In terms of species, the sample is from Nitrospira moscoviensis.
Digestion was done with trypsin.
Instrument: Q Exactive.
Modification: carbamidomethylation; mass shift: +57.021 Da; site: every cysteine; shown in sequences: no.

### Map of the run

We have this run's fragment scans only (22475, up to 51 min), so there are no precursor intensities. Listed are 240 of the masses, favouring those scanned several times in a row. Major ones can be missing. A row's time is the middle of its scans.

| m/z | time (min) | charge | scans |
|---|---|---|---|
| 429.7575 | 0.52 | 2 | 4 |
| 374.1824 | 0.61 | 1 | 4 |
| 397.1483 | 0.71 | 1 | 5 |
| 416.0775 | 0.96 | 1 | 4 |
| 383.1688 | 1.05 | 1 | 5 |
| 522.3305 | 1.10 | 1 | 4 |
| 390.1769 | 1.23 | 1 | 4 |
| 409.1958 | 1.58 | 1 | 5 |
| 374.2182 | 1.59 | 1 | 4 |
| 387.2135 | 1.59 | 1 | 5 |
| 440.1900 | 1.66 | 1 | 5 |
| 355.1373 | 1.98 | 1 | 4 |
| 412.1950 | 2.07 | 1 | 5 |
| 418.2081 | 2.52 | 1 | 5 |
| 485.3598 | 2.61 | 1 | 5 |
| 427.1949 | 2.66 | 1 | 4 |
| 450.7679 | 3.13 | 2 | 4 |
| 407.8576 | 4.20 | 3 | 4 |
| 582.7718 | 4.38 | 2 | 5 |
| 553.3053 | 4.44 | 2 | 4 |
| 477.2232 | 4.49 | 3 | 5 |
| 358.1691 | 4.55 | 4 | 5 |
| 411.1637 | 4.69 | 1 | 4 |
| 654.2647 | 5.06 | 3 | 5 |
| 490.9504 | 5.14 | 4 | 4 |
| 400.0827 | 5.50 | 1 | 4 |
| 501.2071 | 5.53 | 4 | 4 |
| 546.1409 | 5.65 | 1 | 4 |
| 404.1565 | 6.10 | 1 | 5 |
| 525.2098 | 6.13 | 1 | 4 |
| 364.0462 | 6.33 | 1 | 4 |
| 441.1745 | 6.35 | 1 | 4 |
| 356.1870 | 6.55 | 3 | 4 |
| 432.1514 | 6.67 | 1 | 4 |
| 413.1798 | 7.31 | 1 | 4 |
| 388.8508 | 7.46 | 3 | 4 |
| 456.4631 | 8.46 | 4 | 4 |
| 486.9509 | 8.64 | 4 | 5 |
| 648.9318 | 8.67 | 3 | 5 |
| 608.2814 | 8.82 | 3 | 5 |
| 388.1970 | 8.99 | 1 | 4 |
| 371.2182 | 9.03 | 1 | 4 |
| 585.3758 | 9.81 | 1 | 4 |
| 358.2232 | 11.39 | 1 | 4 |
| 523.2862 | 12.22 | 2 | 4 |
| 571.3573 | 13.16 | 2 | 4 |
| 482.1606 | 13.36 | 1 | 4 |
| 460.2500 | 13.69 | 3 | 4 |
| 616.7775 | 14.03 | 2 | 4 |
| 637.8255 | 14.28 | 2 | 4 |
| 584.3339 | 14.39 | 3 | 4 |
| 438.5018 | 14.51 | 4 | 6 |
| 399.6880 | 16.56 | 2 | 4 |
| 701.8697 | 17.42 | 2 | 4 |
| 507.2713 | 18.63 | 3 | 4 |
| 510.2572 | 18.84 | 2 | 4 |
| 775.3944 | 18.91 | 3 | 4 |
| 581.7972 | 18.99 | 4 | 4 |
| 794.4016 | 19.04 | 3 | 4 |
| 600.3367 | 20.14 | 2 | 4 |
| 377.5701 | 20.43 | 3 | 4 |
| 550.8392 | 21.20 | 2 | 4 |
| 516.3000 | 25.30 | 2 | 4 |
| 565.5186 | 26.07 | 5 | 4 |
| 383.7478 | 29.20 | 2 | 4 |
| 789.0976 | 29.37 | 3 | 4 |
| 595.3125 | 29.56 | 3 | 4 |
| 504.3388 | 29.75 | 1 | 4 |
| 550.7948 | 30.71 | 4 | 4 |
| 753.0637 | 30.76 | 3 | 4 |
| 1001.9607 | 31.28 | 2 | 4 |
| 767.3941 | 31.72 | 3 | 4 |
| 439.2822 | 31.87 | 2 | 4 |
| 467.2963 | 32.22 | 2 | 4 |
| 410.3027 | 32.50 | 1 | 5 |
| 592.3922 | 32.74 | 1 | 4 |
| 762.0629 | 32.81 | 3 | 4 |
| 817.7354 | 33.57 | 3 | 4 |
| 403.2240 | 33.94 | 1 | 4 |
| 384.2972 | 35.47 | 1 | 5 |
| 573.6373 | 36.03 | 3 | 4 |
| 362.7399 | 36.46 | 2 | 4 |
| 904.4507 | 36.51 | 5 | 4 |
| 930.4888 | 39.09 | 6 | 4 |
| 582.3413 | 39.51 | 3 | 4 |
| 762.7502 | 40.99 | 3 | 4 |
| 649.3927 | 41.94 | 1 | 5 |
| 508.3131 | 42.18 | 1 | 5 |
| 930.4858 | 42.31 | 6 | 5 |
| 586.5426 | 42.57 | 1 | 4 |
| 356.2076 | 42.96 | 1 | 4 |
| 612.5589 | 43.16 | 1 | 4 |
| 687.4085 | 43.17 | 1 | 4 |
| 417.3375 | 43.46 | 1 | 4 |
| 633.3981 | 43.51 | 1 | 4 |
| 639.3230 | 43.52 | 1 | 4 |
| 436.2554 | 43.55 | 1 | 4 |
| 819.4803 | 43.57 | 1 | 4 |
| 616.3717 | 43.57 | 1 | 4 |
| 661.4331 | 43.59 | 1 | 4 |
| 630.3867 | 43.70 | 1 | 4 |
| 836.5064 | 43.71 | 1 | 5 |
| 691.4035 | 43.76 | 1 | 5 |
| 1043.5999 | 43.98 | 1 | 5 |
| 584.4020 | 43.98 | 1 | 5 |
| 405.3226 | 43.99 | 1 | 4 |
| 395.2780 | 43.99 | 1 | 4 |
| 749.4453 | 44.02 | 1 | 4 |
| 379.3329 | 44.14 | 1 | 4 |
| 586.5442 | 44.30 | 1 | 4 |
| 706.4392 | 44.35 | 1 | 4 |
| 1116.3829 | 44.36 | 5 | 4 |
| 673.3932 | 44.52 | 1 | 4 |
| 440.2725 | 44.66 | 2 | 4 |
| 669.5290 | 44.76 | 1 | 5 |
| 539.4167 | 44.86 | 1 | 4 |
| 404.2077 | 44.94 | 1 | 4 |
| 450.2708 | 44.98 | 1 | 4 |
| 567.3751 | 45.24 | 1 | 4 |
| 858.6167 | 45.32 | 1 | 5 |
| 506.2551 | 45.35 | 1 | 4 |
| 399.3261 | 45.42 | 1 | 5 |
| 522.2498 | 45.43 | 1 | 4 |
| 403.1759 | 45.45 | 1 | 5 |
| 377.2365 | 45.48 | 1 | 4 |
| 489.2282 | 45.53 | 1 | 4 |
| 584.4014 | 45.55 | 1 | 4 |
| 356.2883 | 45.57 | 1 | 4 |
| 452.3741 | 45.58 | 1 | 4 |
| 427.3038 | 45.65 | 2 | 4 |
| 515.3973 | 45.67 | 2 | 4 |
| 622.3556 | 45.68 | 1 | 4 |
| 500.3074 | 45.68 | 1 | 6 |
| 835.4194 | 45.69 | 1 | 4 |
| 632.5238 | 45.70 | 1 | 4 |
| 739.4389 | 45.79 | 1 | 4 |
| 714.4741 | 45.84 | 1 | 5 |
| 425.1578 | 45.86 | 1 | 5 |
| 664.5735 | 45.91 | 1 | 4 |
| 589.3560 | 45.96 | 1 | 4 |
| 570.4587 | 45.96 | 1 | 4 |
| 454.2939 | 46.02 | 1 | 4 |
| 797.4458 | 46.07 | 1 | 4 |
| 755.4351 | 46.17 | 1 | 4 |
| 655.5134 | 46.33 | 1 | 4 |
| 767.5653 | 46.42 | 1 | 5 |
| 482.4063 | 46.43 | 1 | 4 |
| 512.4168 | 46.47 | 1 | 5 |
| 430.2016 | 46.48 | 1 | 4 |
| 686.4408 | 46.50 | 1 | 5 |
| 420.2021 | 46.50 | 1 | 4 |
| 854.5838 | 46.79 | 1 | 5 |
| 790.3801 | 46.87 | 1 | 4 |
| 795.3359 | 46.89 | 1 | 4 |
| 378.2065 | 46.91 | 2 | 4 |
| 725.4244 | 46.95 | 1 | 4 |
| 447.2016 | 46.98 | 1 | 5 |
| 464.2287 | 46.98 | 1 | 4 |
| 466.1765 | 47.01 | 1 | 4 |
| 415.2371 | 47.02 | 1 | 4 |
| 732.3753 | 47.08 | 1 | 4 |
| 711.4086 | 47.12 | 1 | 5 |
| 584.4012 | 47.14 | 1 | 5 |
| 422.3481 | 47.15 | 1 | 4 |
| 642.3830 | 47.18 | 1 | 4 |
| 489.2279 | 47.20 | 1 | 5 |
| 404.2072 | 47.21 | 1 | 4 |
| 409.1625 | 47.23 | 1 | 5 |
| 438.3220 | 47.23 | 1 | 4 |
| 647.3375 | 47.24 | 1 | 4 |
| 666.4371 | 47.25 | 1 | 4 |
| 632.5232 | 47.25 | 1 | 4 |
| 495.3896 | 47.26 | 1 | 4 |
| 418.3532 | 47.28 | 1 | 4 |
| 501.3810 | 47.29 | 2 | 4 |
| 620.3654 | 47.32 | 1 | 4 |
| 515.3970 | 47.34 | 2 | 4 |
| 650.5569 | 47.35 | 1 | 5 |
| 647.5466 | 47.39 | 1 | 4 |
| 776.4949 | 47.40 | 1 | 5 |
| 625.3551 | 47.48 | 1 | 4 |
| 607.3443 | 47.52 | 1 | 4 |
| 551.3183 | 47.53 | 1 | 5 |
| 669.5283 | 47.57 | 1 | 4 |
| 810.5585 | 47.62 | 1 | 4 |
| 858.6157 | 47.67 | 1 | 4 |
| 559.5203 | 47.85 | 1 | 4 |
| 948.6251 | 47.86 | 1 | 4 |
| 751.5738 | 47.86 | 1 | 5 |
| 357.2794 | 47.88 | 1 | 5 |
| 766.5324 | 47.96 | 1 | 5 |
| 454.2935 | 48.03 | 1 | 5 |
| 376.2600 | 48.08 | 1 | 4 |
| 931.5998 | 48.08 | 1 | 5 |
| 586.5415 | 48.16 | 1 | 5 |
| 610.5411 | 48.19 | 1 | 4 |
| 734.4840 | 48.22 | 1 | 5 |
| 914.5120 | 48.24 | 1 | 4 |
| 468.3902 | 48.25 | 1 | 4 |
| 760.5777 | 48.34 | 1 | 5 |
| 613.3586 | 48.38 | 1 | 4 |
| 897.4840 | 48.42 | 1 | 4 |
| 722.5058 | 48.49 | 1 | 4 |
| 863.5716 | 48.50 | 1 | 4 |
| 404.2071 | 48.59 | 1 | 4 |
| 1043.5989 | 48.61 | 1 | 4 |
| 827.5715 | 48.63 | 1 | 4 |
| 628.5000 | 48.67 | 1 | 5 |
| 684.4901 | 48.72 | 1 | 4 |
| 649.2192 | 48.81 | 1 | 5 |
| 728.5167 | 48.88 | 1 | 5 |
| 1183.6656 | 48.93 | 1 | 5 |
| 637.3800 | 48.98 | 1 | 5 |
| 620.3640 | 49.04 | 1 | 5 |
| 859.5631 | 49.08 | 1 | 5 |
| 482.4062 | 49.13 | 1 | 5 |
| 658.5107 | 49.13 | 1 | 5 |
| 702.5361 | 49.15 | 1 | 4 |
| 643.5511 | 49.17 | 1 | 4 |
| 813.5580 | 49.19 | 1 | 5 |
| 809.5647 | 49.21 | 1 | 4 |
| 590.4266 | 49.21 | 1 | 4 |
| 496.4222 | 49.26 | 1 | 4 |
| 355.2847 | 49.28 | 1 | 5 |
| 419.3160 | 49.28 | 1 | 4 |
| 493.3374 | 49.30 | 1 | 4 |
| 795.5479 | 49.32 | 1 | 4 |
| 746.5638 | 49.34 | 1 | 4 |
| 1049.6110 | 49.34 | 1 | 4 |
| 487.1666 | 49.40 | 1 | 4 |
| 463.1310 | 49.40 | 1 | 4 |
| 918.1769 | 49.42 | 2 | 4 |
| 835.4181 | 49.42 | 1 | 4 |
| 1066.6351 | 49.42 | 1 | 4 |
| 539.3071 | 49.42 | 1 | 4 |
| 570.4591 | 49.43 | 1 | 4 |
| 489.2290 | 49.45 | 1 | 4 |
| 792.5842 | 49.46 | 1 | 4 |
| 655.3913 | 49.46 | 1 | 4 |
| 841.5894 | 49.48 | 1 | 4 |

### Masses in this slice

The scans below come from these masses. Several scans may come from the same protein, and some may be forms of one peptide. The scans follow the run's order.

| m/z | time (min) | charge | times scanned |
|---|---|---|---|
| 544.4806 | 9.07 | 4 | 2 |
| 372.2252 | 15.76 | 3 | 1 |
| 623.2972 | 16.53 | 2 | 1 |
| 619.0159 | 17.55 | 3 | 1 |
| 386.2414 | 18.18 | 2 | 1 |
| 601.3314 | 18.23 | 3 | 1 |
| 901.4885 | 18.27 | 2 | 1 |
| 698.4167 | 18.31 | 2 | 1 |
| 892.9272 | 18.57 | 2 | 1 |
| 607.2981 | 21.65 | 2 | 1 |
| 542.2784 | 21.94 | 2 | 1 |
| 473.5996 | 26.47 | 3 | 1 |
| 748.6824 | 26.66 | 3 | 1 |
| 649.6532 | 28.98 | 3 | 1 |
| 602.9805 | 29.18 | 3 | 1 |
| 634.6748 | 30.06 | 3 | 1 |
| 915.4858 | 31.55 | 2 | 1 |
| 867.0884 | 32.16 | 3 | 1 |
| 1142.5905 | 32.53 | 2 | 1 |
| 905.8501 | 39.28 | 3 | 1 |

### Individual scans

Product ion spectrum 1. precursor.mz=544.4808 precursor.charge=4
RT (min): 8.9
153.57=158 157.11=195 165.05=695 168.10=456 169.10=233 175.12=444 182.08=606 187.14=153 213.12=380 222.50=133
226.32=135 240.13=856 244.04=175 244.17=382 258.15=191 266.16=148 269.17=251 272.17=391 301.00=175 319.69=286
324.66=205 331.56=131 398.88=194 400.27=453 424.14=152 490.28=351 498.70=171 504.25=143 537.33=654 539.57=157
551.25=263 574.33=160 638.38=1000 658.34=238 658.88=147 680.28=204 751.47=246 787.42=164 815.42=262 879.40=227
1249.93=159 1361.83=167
Top candidate: unknown

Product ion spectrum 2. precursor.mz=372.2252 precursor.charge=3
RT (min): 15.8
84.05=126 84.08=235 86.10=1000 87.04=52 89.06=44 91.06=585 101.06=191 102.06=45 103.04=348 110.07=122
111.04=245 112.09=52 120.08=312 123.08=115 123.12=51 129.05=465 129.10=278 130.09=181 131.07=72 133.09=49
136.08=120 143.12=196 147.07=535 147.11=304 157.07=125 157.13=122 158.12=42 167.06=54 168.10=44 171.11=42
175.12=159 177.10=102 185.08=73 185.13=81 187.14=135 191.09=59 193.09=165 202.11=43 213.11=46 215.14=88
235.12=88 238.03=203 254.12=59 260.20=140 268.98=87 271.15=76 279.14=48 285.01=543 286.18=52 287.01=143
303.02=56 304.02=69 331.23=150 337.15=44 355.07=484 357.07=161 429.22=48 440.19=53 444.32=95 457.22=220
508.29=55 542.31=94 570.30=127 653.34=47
Top candidate: NREGLTLALK - 0.99
Protein: succinate dehydrogenase (sdhA, A0A0K2GJI6)
Fragment ions: 147.11 y1; 260.20 y2; 331.23 y3; 444.32 y4; 271.15 b2; 457.22 b4; 570.30 b5; 129.10 y1-H2O; 130.09 y1-NH3; 254.12 b2-NH3; 440.19 b4-NH3; 653.34 b6-H2O; 429.22 a4; 542.31 a5; 286.18 internal TLA; 84.05 imm E-H2O; 84.08 imm K-NH3; 86.10 imm L/I; 102.06 imm E; 112.09 imm R-NH3

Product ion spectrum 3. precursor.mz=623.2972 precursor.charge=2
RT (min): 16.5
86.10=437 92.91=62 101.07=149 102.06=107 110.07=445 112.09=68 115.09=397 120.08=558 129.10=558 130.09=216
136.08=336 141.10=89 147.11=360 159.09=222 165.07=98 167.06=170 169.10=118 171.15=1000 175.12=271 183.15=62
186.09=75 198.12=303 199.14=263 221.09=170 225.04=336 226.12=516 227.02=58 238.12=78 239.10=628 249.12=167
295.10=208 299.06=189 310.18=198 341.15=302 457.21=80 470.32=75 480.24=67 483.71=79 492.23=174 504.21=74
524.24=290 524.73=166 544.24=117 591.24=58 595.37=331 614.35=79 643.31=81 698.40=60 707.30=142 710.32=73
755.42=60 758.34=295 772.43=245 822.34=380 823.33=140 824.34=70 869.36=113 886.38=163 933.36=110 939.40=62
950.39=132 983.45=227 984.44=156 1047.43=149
Top candidate: VVPQDYSM[+15.9949]YK - 0.99
Protein: Sulfatase-modifying factor enzyme-like domain-containing protein (NITMOv2_3647, A0A0K2GGS3)
Fragment ions: 147.11 y1; 310.18 y2; 457.21 y3; 544.24 y4; 707.30 y5; 822.34 y6; 950.39 y7; 199.14 b2; 129.10 y1-H2O; 130.09 y1-NH3; 480.24 y4-CH4SO; 643.31 y5-CH4SO; 758.34 y6-CH4SO; 933.36 y7-NH3; 983.45 y8-CH4SO; 171.15 a2; 341.15 internal PQD; 504.21 internal PQDY; 591.24 internal PQDYS; 101.07 imm Q; 136.08 imm Y

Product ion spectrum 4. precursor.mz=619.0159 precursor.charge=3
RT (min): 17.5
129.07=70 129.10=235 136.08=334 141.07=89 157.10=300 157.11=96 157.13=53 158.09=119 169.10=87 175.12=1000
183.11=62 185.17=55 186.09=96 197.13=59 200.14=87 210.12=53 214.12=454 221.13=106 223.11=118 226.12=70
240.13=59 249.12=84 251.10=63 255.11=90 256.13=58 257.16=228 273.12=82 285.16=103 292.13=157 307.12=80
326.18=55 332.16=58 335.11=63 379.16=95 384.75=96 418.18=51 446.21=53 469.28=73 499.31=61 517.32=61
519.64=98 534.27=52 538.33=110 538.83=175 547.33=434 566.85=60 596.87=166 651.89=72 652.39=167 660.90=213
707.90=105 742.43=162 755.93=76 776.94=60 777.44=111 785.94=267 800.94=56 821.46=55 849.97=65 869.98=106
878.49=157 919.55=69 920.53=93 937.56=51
Top candidate: VGGASYQVPVEIRPARR - 0.99
Protein: Small ribosomal subunit protein uS7 (rpsG, A0A0K2G9L3)
Fragment ions: 175.12 y1; 499.31 y4; 384.75 y6++; 547.33 y9++; 596.87 y10++; 660.90 y11++; 742.43 y12++; 785.94 y13++; 821.46 y14++; 849.97 y15++; 878.49 y16++; 157.10 b2; 214.12 b3; 285.16 b4; 157.11 y1-H2O; 158.09 y1-NH3; 538.33 y9-H2O++; 538.83 y9-NH3++; 651.89 y11-H2O++; 652.39 y11-NH3++; 776.94 y13-H2O++; 777.44 y13-NH3++; 869.98 y16-NH3++; 129.10 a2; 257.16 a4; 129.07 internal GA; 169.10 internal PA; 186.09 internal GGA; 197.13 internal VP; 223.11 internal SY-CO; 251.10 internal SY; 273.12 internal GGAS; 292.13 internal YQ; 379.16 internal SYQ; 136.08 imm Y

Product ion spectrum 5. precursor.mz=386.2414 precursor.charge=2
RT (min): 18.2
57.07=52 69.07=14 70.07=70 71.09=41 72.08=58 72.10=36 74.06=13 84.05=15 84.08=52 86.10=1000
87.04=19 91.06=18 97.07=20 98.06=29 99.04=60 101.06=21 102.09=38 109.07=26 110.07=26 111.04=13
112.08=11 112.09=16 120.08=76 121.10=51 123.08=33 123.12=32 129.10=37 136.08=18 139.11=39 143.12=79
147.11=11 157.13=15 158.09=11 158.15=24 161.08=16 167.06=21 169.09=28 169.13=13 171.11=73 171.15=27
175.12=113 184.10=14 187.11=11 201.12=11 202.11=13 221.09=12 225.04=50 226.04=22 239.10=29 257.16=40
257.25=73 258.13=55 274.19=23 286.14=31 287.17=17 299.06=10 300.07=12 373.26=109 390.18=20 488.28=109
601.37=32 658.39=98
Top candidate: LGLDVVR - 0.99
Protein: succinate dehydrogenase (sdhA, A0A0K2GJI6)
Fragment ions: 175.12 y1; 274.19 y2; 373.26 y3; 488.28 y4; 601.37 y5; 658.39 y6; 171.11 b2; 158.09 y1-NH3; 257.16 y2-NH3; 143.12 a2; 286.14 internal GLD; 72.08 imm V; 86.10 imm L/I; 112.09 imm R-NH3

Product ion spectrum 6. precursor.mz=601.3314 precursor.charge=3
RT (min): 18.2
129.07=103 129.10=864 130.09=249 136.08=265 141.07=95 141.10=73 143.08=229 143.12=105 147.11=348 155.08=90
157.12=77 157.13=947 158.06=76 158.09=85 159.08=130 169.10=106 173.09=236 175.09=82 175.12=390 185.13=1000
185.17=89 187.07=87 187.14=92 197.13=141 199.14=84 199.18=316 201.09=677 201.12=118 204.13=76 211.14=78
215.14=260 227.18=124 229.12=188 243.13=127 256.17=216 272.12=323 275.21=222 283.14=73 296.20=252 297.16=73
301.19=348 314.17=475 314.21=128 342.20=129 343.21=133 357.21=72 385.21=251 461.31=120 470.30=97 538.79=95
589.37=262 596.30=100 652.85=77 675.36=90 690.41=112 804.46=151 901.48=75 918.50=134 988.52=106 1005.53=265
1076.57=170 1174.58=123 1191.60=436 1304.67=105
Top candidate: LAAELLDASNNTGASVKK - 0.99
Protein: Small ribosomal subunit protein uS7 (rpsG, A0A0K2G9L3)
Fragment ions: 147.11 y1; 275.21 y2; 461.31 y4; 589.37 y6; 690.41 y7; 804.46 y8; 918.50 y9; 1005.53 y10; 1076.57 y11; 538.79 y11++; 1191.60 y12; 596.30 y12++; 652.85 y13++; 185.13 b2; 256.17 b3; 385.21 b4; 129.10 y1-H2O; 130.09 y1-NH3; 901.48 y9-NH3; 1174.58 y12-NH3; 157.13 a2; 357.21 a4; 129.07 internal GA; 141.07 internal AS-H2O; 143.08 internal AA; 159.08 internal AS; 173.09 internal AE-CO; 187.07 internal DA; 199.18 internal LL-CO; 201.09 internal AE; 201.12 internal LD-CO; 215.14 internal EL-CO; 227.18 internal LL; 229.12 internal LD; 243.13 internal EL; 272.12 internal AAE; 314.17 internal AEL; 342.20 internal LLD

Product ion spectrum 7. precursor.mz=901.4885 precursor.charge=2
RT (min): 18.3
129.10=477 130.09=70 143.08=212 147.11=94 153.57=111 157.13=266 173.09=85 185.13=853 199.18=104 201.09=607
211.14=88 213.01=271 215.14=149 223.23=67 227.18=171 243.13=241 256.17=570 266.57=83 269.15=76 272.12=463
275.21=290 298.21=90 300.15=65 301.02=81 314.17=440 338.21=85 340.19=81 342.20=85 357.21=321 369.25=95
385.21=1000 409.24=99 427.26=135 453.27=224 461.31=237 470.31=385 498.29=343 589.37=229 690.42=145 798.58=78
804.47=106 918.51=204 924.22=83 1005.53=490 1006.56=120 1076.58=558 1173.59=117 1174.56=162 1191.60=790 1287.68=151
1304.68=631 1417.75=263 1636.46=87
The same neutral mass as scan 6, in a different charge state and at about the same time. Recurring here: that scan's y2, y4, y6, y7, y9, y10, y11 and y12.
Top candidate: LAAELLDASNNTGASVKK - 0.99
Protein: Small ribosomal subunit protein uS7 (rpsG, A0A0K2G9L3)
Fragment ions: 147.11 y1; 275.21 y2; 461.31 y4; 589.37 y6; 690.42 y7; 918.51 y9; 1005.53 y10; 1076.58 y11; 1191.60 y12; 1304.68 y13; 1417.75 y14; 185.13 b2; 256.17 b3; 385.21 b4; 498.29 b5; 129.10 y1-H2O; 130.09 y1-NH3; 1173.59 y12-H2O; 1174.56 y12-NH3; 157.13 a2; 357.21 a4; 143.08 internal AA; 173.09 internal AE-CO; 199.18 internal LL-CO; 201.09 internal AE; 215.14 internal EL-CO; 227.18 internal LL; 243.13 internal EL; 272.12 internal AAE; 300.15 internal LDA; 314.17 internal AEL; 342.20 internal LLD; 427.26 internal AELL

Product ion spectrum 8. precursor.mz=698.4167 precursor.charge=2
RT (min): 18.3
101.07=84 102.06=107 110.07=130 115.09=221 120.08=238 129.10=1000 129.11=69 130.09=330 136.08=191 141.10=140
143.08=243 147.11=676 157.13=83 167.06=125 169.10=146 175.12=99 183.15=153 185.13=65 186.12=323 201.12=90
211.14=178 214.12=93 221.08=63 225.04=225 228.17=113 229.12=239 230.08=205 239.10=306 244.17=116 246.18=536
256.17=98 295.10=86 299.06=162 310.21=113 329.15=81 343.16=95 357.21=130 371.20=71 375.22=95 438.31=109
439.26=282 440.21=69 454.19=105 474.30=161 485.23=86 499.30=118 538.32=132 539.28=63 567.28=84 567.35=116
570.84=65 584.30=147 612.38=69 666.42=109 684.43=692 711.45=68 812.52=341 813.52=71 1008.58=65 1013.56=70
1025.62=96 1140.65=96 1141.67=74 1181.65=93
Top candidate: AAIDNVKPIVEVK - 0.99
Protein: Small ribosomal subunit protein uS7 (rpsG, A0A0K2G9L3)
Fragment ions: 147.11 y1; 246.18 y2; 375.22 y3; 474.30 y4; 684.43 y6; 812.52 y7; 1025.62 y9; 1140.65 y10; 570.84 y10++; 143.08 b2; 256.17 b3; 371.20 b4; 485.23 b5; 584.30 b6; 129.10 y1-H2O; 130.09 y1-NH3; 357.21 y3-H2O; 666.42 y6-H2O; 567.28 b6-NH3; 115.09 a2; 228.17 a3; 157.13 internal AI-CO; 183.15 internal PI-CO; 185.13 internal AI; 186.12 internal NV-CO; 201.12 internal ID-CO; 211.14 internal PI; 214.12 internal NV; 229.12 internal ID; 230.08 internal DN; 310.21 internal PIV; 329.15 internal DNV; 343.16 internal IDN; 438.31 internal VKPI; 439.26 internal PIVE; 538.32 internal PIVEV; 102.06 imm E

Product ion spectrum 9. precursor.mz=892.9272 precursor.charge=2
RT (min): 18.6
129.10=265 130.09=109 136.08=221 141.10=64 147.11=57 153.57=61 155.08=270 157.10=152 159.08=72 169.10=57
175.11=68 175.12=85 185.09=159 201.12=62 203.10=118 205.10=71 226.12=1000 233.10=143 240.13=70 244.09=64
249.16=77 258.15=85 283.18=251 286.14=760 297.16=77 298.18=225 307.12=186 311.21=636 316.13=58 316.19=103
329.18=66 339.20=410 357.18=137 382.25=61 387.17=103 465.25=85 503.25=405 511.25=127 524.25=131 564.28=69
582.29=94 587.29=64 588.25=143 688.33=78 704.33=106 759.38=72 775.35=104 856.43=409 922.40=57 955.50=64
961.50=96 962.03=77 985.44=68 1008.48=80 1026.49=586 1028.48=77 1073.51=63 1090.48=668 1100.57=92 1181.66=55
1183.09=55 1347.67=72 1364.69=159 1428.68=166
Top candidate: GDLAPGAIPAM[+15.9949]AGGSPGKDS - 0.90
Protein: Uncharacterized protein (NITMOv2_0737, A0A0K2G889)
Fragment ions: 503.25 y5; 704.33 y8; 775.35 y9; 922.40 y10; 1090.48 y12; 1428.68 y16; 286.14 b3; 357.18 b4; 511.25 b6; 582.29 b7; 1026.49 y12-CH4SO; 1364.69 y16-CH4SO; 564.28 b7-H2O; 258.15 a3; 329.18 a4; 226.12 internal APG; 283.18 internal PGK; 297.16 internal APGA; 316.13 internal PAM[+15.9949]; 339.20 internal LAPG; 387.17 internal PAM[+15.9949]A

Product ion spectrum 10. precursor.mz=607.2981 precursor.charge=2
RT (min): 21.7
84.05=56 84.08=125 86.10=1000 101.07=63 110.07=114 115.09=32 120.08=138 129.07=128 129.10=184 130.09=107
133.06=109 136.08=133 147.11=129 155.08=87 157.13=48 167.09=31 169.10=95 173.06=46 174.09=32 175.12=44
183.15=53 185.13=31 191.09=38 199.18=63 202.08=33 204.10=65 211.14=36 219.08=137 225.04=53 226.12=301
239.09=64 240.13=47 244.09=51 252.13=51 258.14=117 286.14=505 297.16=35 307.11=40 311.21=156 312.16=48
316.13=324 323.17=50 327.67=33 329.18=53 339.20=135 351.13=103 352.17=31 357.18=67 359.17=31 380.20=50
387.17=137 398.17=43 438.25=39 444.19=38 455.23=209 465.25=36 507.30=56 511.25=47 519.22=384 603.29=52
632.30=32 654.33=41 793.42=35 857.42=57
Relative to scan 9, the neutral mass is about 571.26 Da lighter. Shared peaks include scan 9's b3, b4 and b6. Shifted by that mass: scan 9's y9 to 204.10 (y3 here), y10 to 351.13 (y4 here), y12 to 519.22 (y6 here), y16 to 857.42 (y10 here).
Top candidate: GDLAPGAIPAM[+15.9949]AGG - 0.99
Protein: Uncharacterized protein (NITMOv2_0737, A0A0K2G889)
Fragment ions: 133.06 y2; 204.10 y3; 351.13 y4; 519.22 y6; 632.30 y7; 857.42 y10; 173.06 b2; 286.14 b3; 357.18 b4; 511.25 b6; 455.23 y6-CH4SO; 793.42 y10-CH4SO; 258.14 a3; 329.18 a4; 226.12 internal APG; 297.16 internal APGA; 316.13 internal PAM[+15.9949]; 339.20 internal LAPG; 387.17 internal PAM[+15.9949]A; 444.19 internal PAM[+15.9949]AG; 507.30 internal PGAIPA; 86.10 imm L/I

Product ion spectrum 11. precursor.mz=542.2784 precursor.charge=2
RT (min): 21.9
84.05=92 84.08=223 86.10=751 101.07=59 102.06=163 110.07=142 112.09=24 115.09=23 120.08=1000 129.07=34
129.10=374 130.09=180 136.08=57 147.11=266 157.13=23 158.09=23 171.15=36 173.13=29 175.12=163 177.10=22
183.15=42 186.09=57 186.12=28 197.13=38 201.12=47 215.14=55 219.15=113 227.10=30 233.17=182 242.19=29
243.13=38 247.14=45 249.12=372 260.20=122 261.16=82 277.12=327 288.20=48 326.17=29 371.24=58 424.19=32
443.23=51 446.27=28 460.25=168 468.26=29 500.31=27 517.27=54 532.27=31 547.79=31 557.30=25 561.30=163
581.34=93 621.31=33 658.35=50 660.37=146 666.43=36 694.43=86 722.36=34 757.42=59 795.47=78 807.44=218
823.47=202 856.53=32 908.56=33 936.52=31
Top candidate: FEFVTPSTR - 0.99
Protein: succinate dehydrogenase (sdhA, A0A0K2GJI6)
Fragment ions: 175.12 y1; 460.25 y4; 561.30 y5; 660.37 y6; 807.44 y7; 277.12 b2; 424.19 b3; 158.09 y1-NH3; 443.23 y4-NH3; 249.12 a2; 84.05 imm E-H2O; 102.06 imm E; 112.09 imm R-NH3; 120.08 imm F

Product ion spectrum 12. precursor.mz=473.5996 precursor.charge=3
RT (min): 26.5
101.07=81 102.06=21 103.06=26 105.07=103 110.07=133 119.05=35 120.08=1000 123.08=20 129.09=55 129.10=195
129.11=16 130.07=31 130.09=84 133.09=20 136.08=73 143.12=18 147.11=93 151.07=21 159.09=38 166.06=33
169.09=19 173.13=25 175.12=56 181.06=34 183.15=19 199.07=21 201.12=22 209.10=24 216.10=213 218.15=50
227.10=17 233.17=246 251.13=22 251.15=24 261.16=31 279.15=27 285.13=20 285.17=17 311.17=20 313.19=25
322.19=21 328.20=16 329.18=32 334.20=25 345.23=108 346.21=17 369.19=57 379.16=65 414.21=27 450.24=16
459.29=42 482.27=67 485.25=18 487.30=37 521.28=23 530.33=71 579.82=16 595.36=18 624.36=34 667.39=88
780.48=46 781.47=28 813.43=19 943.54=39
Top candidate: FLSQYLHALQAK - 0.99
Protein: Uncharacterized protein (NITMOv2_2530, A0A0K2GDC5)
Fragment ions: 147.11 y1; 218.15 y2; 346.21 y3; 459.29 y4; 530.33 y5; 667.39 y6; 334.20 y6++; 780.48 y7; 943.54 y8; 579.82 y10++; 261.16 b2; 129.10 y1-H2O; 130.09 y1-NH3; 201.12 y2-NH3; 328.20 y3-H2O; 329.18 y3-NH3; 233.17 a2; 209.10 internal HA; 216.10 internal SQ; 251.15 internal LH; 313.19 internal ALQ; 322.19 internal LHA; 379.16 internal SQY; 414.21 internal YLH; 450.24 internal HALQ; 485.25 internal YLHA; 101.07 imm Q; 110.07 imm H; 120.08 imm F; 136.08 imm Y
Apparently also in the isolation window: RPDLLQAEQTLHAAVAR (4+, m/z 473.02): 175.12 y1; 345.23 y3; 369.19 b3; 482.27 b4; 487.30 y5; 595.36 b5; 624.36 y6

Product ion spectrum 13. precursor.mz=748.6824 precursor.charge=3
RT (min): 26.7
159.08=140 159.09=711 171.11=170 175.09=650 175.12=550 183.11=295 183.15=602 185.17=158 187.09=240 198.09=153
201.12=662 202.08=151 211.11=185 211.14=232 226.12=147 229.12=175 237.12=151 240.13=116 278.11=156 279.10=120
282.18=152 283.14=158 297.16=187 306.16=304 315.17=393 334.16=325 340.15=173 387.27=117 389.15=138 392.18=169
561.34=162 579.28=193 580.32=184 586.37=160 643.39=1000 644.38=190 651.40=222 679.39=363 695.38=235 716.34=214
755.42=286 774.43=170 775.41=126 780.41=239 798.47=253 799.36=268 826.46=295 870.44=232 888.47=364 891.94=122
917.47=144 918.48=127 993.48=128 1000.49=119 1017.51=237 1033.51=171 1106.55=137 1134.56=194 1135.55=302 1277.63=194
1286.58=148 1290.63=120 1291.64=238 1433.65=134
Top candidate: FWNSLVFGASSNAM[+15.9949]HSESTR - 0.60
Protein: Uncharacterized protein (NITMOv2_2530, A0A0K2GDC5), if the peptide is right
Fragment ions: 175.12 y1; 579.28 y5; 716.34 y6; 334.16 b2; 799.36 y7-CH4SO; 1286.58 y13-CH4SO; 306.16 a2; 159.09 imm W

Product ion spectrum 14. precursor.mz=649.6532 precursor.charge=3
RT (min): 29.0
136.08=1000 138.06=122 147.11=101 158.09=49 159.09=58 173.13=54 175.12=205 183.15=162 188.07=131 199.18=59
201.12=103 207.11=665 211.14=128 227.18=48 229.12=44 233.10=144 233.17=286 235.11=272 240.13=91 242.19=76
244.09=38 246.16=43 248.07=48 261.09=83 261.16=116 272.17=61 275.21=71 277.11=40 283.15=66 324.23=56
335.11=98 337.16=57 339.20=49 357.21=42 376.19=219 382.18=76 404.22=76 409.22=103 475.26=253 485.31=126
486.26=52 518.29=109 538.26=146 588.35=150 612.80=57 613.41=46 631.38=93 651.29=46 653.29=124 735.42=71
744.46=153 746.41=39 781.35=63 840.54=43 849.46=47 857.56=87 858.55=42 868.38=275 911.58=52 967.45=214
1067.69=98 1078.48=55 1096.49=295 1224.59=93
Top candidate: AYFIDLKEVSQDEYAR - 0.90
Protein: Sulfatase-modifying factor enzyme-like domain-containing protein (NITMOv2_3647, A0A0K2GGS3)
Fragment ions: 175.12 y1; 246.16 y2; 409.22 y3; 538.26 y4; 653.29 y5; 781.35 y6; 868.38 y7; 967.45 y8; 1096.49 y9; 1224.59 y10; 612.80 y10++; 235.11 b2; 382.18 b3; 158.09 y1-NH3; 1078.48 y9-H2O; 207.11 a2; 201.12 internal ID-CO; 229.12 internal ID; 233.17 internal FI-CO; 242.19 internal LK; 244.09 internal QD; 261.16 internal FI; 357.21 internal DLK; 376.19 internal FID; 486.26 internal DLKE; 136.08 imm Y
Apparently also in the isolation window: MECSLEEPLILINEKK (3+, m/z 649.34): 147.11 y1; 261.09 b2; 275.21 y2; 518.29 y4; 631.38 y5; 744.46 y6; 1067.69 y9

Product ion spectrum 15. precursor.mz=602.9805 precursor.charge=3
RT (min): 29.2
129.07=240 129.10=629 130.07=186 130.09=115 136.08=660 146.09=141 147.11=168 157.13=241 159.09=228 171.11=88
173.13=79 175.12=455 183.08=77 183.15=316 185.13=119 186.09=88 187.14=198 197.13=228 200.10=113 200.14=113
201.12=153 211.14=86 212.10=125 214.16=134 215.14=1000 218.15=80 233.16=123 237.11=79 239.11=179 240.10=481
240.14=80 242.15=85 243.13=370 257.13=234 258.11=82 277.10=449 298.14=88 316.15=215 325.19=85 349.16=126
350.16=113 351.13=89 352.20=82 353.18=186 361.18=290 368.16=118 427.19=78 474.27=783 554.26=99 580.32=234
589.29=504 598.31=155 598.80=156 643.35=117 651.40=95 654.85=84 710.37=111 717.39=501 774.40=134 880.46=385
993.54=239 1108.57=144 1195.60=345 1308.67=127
Top candidate: LEQQLSDLYKDIGER - 0.99
Protein: Uncharacterized protein (NITMOv2_1328, A0A0K2G9V9)
Fragment ions: 175.12 y1; 361.18 y3; 474.27 y4; 589.29 y5; 717.39 y6; 880.46 y7; 993.54 y8; 1108.57 y9; 1195.60 y10; 598.31 y10++; 1308.67 y11; 654.85 y11++; 243.13 b2; 710.37 y12-NH3++; 774.40 y13-NH3++; 353.18 b3-H2O; 215.14 a2; 171.11 internal IG; 173.13 internal LS-CO; 201.12 internal LS; 214.16 internal QL-CO; 240.10 internal EQ-H2O; 242.15 internal QL; 257.13 internal QQ; 258.11 internal EQ; 298.14 internal LSD-H2O; 316.15 internal LSD; 136.08 imm Y; 598.80 y10++ iso1

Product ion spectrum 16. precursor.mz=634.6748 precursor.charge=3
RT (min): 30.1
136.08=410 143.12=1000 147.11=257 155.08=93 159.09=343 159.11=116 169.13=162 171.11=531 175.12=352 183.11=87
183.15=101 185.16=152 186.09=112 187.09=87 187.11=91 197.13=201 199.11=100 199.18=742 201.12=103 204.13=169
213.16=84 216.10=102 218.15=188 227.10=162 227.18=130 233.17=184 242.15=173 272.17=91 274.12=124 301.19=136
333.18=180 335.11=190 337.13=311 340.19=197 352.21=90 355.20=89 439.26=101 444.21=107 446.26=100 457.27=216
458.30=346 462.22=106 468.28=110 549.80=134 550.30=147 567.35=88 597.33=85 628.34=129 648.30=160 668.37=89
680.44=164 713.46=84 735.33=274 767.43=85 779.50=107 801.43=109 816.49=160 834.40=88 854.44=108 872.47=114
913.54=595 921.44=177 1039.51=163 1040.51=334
Top candidate: VLKPELVAMSVSWEDAK - 0.99
Protein: Sulfatase-modifying factor enzyme-like domain-containing protein (NITMOv2_3647, A0A0K2GGS3)
Fragment ions: 147.11 y1; 218.15 y2; 333.18 y3; 462.22 y4; 648.30 y5; 735.33 y6; 834.40 y7; 921.44 y8; 213.16 b2; 567.35 b5; 680.44 b6; 779.50 b7; 201.12 y2-NH3; 444.21 y4-H2O; 185.16 a2; 340.19 internal PEL; 355.20 internal KPE; 439.26 internal PELV; 468.28 internal LKPE; 159.09 imm W

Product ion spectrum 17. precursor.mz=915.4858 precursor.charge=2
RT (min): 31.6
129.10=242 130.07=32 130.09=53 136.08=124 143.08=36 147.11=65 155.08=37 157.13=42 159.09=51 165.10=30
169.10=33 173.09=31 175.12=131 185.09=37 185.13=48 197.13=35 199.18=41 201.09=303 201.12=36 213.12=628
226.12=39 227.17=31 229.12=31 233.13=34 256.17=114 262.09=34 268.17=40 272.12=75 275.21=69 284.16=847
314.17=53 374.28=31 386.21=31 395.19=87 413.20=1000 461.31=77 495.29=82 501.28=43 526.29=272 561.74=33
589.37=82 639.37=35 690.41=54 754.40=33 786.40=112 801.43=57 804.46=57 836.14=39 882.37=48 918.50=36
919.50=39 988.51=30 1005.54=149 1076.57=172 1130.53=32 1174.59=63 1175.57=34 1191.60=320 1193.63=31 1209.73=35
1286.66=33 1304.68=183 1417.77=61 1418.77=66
Compared with scan 6, the neutral mass is about 27.98 Da heavier. Recurring here: scan 6's y4, y6, y7, y8, y9, y10, y11 and y12. Shifted by that mass: that scan's b4 to 413.20.
Top candidate: [+27.9949]-LAAELLDASNNTGASVKK - 0.90
Protein: Small ribosomal subunit protein uS7 (rpsG, A0A0K2G9L3)
Fragment ions: 147.11 y1; 275.21 y2; 374.28 y3; 461.31 y4; 589.37 y6; 690.41 y7; 804.46 y8; 918.50 y9; 1005.54 y10; 1076.57 y11; 1191.60 y12; 1304.68 y13; 1417.77 y14; 213.12 b2; 284.16 b3; 413.20 b4; 526.29 b5; 639.37 b6; 754.40 b7; 129.10 y1-H2O; 130.09 y1-NH3; 988.51 y10-NH3; 1286.66 y13-H2O; 395.19 b4-H2O; 185.13 a2; 256.17 a3; 143.08 internal AA; 173.09 internal AE-CO; 201.09 internal AE; 201.12 internal LD-CO; 229.12 internal LD; 272.12 internal AAE; 314.17 internal AEL; 919.50 y9 iso1; 1418.77 y14 iso1

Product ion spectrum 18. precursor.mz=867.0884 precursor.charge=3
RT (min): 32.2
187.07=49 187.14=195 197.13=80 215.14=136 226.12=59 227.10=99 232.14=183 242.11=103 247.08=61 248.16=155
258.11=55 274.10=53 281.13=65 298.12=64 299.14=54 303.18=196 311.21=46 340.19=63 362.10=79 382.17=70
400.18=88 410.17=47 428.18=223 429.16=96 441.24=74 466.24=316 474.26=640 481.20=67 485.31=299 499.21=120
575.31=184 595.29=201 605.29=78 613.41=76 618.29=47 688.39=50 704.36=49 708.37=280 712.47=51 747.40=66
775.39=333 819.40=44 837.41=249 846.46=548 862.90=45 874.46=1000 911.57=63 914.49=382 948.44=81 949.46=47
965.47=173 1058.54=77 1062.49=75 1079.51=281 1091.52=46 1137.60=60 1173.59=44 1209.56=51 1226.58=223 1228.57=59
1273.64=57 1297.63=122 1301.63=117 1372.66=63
Top candidate: FWRDVAVPGSGEAFNQELEYAGR isolated at M+1 - 0.99
Protein: succinate dehydrogenase (sdhA, A0A0K2GJI6)
Fragment ions: 232.14 y2; 303.18 y3; 466.24 y4; 595.29 y5; 708.37 y6; 837.41 y7; 965.47 y8; 1079.51 y9; 1226.58 y10; 1297.63 y11; 862.90 y16++; 605.29 b4; 704.36 b5; 775.39 b6; 874.46 b7; 1301.63 b12; 1372.66 b13; 819.40 y7-H2O; 948.44 y8-NH3; 1062.49 y9-NH3; 1209.56 y10-NH3; 747.40 a6; 846.46 a7; 1273.64 a12; 187.07 internal GE; 197.13 internal VP; 242.11 internal PGS; 258.11 internal QE; 274.10 internal SGE; 299.14 internal PGSG; 428.18 internal PGSGE; 499.21 internal PGSGEA

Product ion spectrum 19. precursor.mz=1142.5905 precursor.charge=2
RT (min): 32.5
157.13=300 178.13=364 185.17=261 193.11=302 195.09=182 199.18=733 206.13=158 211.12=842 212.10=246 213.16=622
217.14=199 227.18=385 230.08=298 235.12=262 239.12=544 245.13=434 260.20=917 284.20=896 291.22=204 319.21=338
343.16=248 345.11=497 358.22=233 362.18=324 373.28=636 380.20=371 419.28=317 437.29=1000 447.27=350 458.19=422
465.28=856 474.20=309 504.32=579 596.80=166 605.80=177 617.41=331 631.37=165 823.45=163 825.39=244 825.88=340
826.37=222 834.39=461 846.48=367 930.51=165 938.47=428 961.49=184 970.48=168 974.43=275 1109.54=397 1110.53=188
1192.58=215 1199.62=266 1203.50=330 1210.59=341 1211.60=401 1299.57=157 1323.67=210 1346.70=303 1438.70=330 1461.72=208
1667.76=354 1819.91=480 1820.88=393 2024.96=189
Top candidate: LVAIQQDTDTGPDALDEELLK - 0.90
Protein: Uncharacterized protein (NITMOv2_2530, A0A0K2GDC5)
Fragment ions: 260.20 y2; 373.28 y3; 631.37 y5; 930.51 y8; 1199.62 y11; 213.16 b2; 284.20 b3; 2024.96 b19; 185.17 a2
Apparently also in the isolation window: IITHPNFNGNTLDNDIMLIK (2+, m/z 1142.09): 227.18 b2; 465.28 b4; 504.32 y4; 617.41 y5; 823.45 b7; 846.48 y7; 1346.70 y12

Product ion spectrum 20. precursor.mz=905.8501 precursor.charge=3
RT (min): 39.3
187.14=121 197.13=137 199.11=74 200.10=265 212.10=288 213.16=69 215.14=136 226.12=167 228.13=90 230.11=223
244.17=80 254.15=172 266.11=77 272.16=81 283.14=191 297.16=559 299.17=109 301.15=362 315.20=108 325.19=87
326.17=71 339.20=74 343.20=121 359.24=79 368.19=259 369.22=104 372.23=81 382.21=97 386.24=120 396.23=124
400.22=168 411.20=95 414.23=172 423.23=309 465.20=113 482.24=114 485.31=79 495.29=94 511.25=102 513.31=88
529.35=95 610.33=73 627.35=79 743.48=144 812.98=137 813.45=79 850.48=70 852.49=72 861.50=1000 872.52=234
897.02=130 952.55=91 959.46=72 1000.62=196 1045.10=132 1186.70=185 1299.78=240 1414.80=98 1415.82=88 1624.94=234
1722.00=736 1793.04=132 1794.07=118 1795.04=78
Top candidate: LTGAAVNPAQAPPLDLWKETLAVLAR - 0.99
Protein: Uncharacterized protein (NITMOv2_2530, A0A0K2GDC5)
Fragment ions: 359.24 y3; 529.35 y5; 743.48 y7; 872.52 y8; 1000.62 y9; 1186.70 y10; 1299.78 y11; 1414.80 y12; 1624.94 y14; 812.98 y14++; 1722.00 y15; 861.50 y15++; 1793.04 y16; 897.02 y16++; 1045.10 y19++; 215.14 b2; 272.16 b3; 343.20 b4; 414.23 b5; 513.31 b6; 627.35 b7; 852.49 y15-H2O++; 952.55 y17-NH3++; 197.13 b2-H2O; 254.15 b3-H2O; 325.19 b4-H2O; 396.23 b5-H2O; 495.29 b6-H2O; 610.33 b7-NH3; 187.14 a2; 244.17 a3; 315.20 a4; 386.24 a5; 485.31 a6; 200.10 internal AQ; 212.10 internal NP; 213.16 internal VL; 230.11 internal TGA; 283.14 internal NPA; 297.16 internal PAQ; 299.17 internal GAAV; 301.15 internal TGAA; 326.17 internal PLD; 368.19 internal PAQA; 382.21 internal AVNP; 411.20 internal NPAQ; 423.23 internal PPLD

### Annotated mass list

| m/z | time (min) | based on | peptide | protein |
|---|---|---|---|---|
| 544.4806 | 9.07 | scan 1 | no label | - |
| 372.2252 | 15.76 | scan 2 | NREGLTLALK | sdhA |
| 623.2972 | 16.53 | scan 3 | VVPQDYSM[+15.9949]YK | Sulfatase-modifying factor enzyme-like domain-containing protein (A0A0K2GGS3) |
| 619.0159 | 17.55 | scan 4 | VGGASYQVPVEIRPARR | rpsG |
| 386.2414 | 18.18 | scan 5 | LGLDVVR | sdhA |
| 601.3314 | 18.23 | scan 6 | LAAELLDASNNTGASVKK | rpsG |
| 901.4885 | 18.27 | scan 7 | LAAELLDASNNTGASVKK | rpsG |
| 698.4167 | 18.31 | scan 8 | AAIDNVKPIVEVK | rpsG |
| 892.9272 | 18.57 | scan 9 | GDLAPGAIPAM[+15.9949]AGGSPGKDS | Uncharacterized protein (A0A0K2G889) |
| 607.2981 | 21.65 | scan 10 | GDLAPGAIPAM[+15.9949]AGG | Uncharacterized protein (A0A0K2G889) |
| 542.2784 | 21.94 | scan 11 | FEFVTPSTR | sdhA |
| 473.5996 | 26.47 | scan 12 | FLSQYLHALQAK | Uncharacterized protein (A0A0K2GDC5) |
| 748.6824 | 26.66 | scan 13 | FWNSLVFGASSNAM[+15.9949]HSESTR (uncertain) | Uncharacterized protein (A0A0K2GDC5), if the peptide is right |
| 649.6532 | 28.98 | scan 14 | AYFIDLKEVSQDEYAR | Sulfatase-modifying factor enzyme-like domain-containing protein (A0A0K2GGS3) |
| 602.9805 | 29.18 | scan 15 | LEQQLSDLYKDIGER | Uncharacterized protein (A0A0K2G9V9) |
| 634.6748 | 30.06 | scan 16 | VLKPELVAMSVSWEDAK | Sulfatase-modifying factor enzyme-like domain-containing protein (A0A0K2GGS3) |
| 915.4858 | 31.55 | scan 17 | [+27.9949]-LAAELLDASNNTGASVKK | rpsG |
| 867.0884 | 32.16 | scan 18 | FWRDVAVPGSGEAFNQELEYAGR isolated at M+1 | sdhA |
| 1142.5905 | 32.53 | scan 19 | LVAIQQDTDTGPDALDEELLK | Uncharacterized protein (A0A0K2GDC5) |
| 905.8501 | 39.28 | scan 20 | LTGAAVNPAQAPPLDLWKETLAVLAR | Uncharacterized protein (A0A0K2GDC5) |

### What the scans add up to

- Scans 2, 5, 11 and 18: 4 peptides of succinate dehydrogenase (sdhA, A0A0K2GJI6). These scans cover residues 365-371, 518-527, 536-558 and 625-633 of its 636 residues.
- Scans 3, 14 and 16: 3 peptides of Sulfatase-modifying factor enzyme-like domain-containing protein (NITMOv2_3647, A0A0K2GGS3). These scans cover residues 53-62, 101-116 and 138-154 of its 304 residues.
- Scans 4, 6, 7, 8 and 17: 3 peptides of Small ribosomal subunit protein uS7 (rpsG, A0A0K2G9L3). These scans cover residues 64-76, 80-96 and 120-137 of its 156 residues.
- Scans 9 and 10: 2 peptides of Uncharacterized protein (NITMOv2_0737, A0A0K2G889). These scans cover residues 592-611 of its 611 residues.
- Scans 12, 19 and 20: 3 peptides of Uncharacterized protein (NITMOv2_2530, A0A0K2GDC5). These scans cover residues 222-259 and 326-346 of its 394 residues. Scan 13 may belong here too.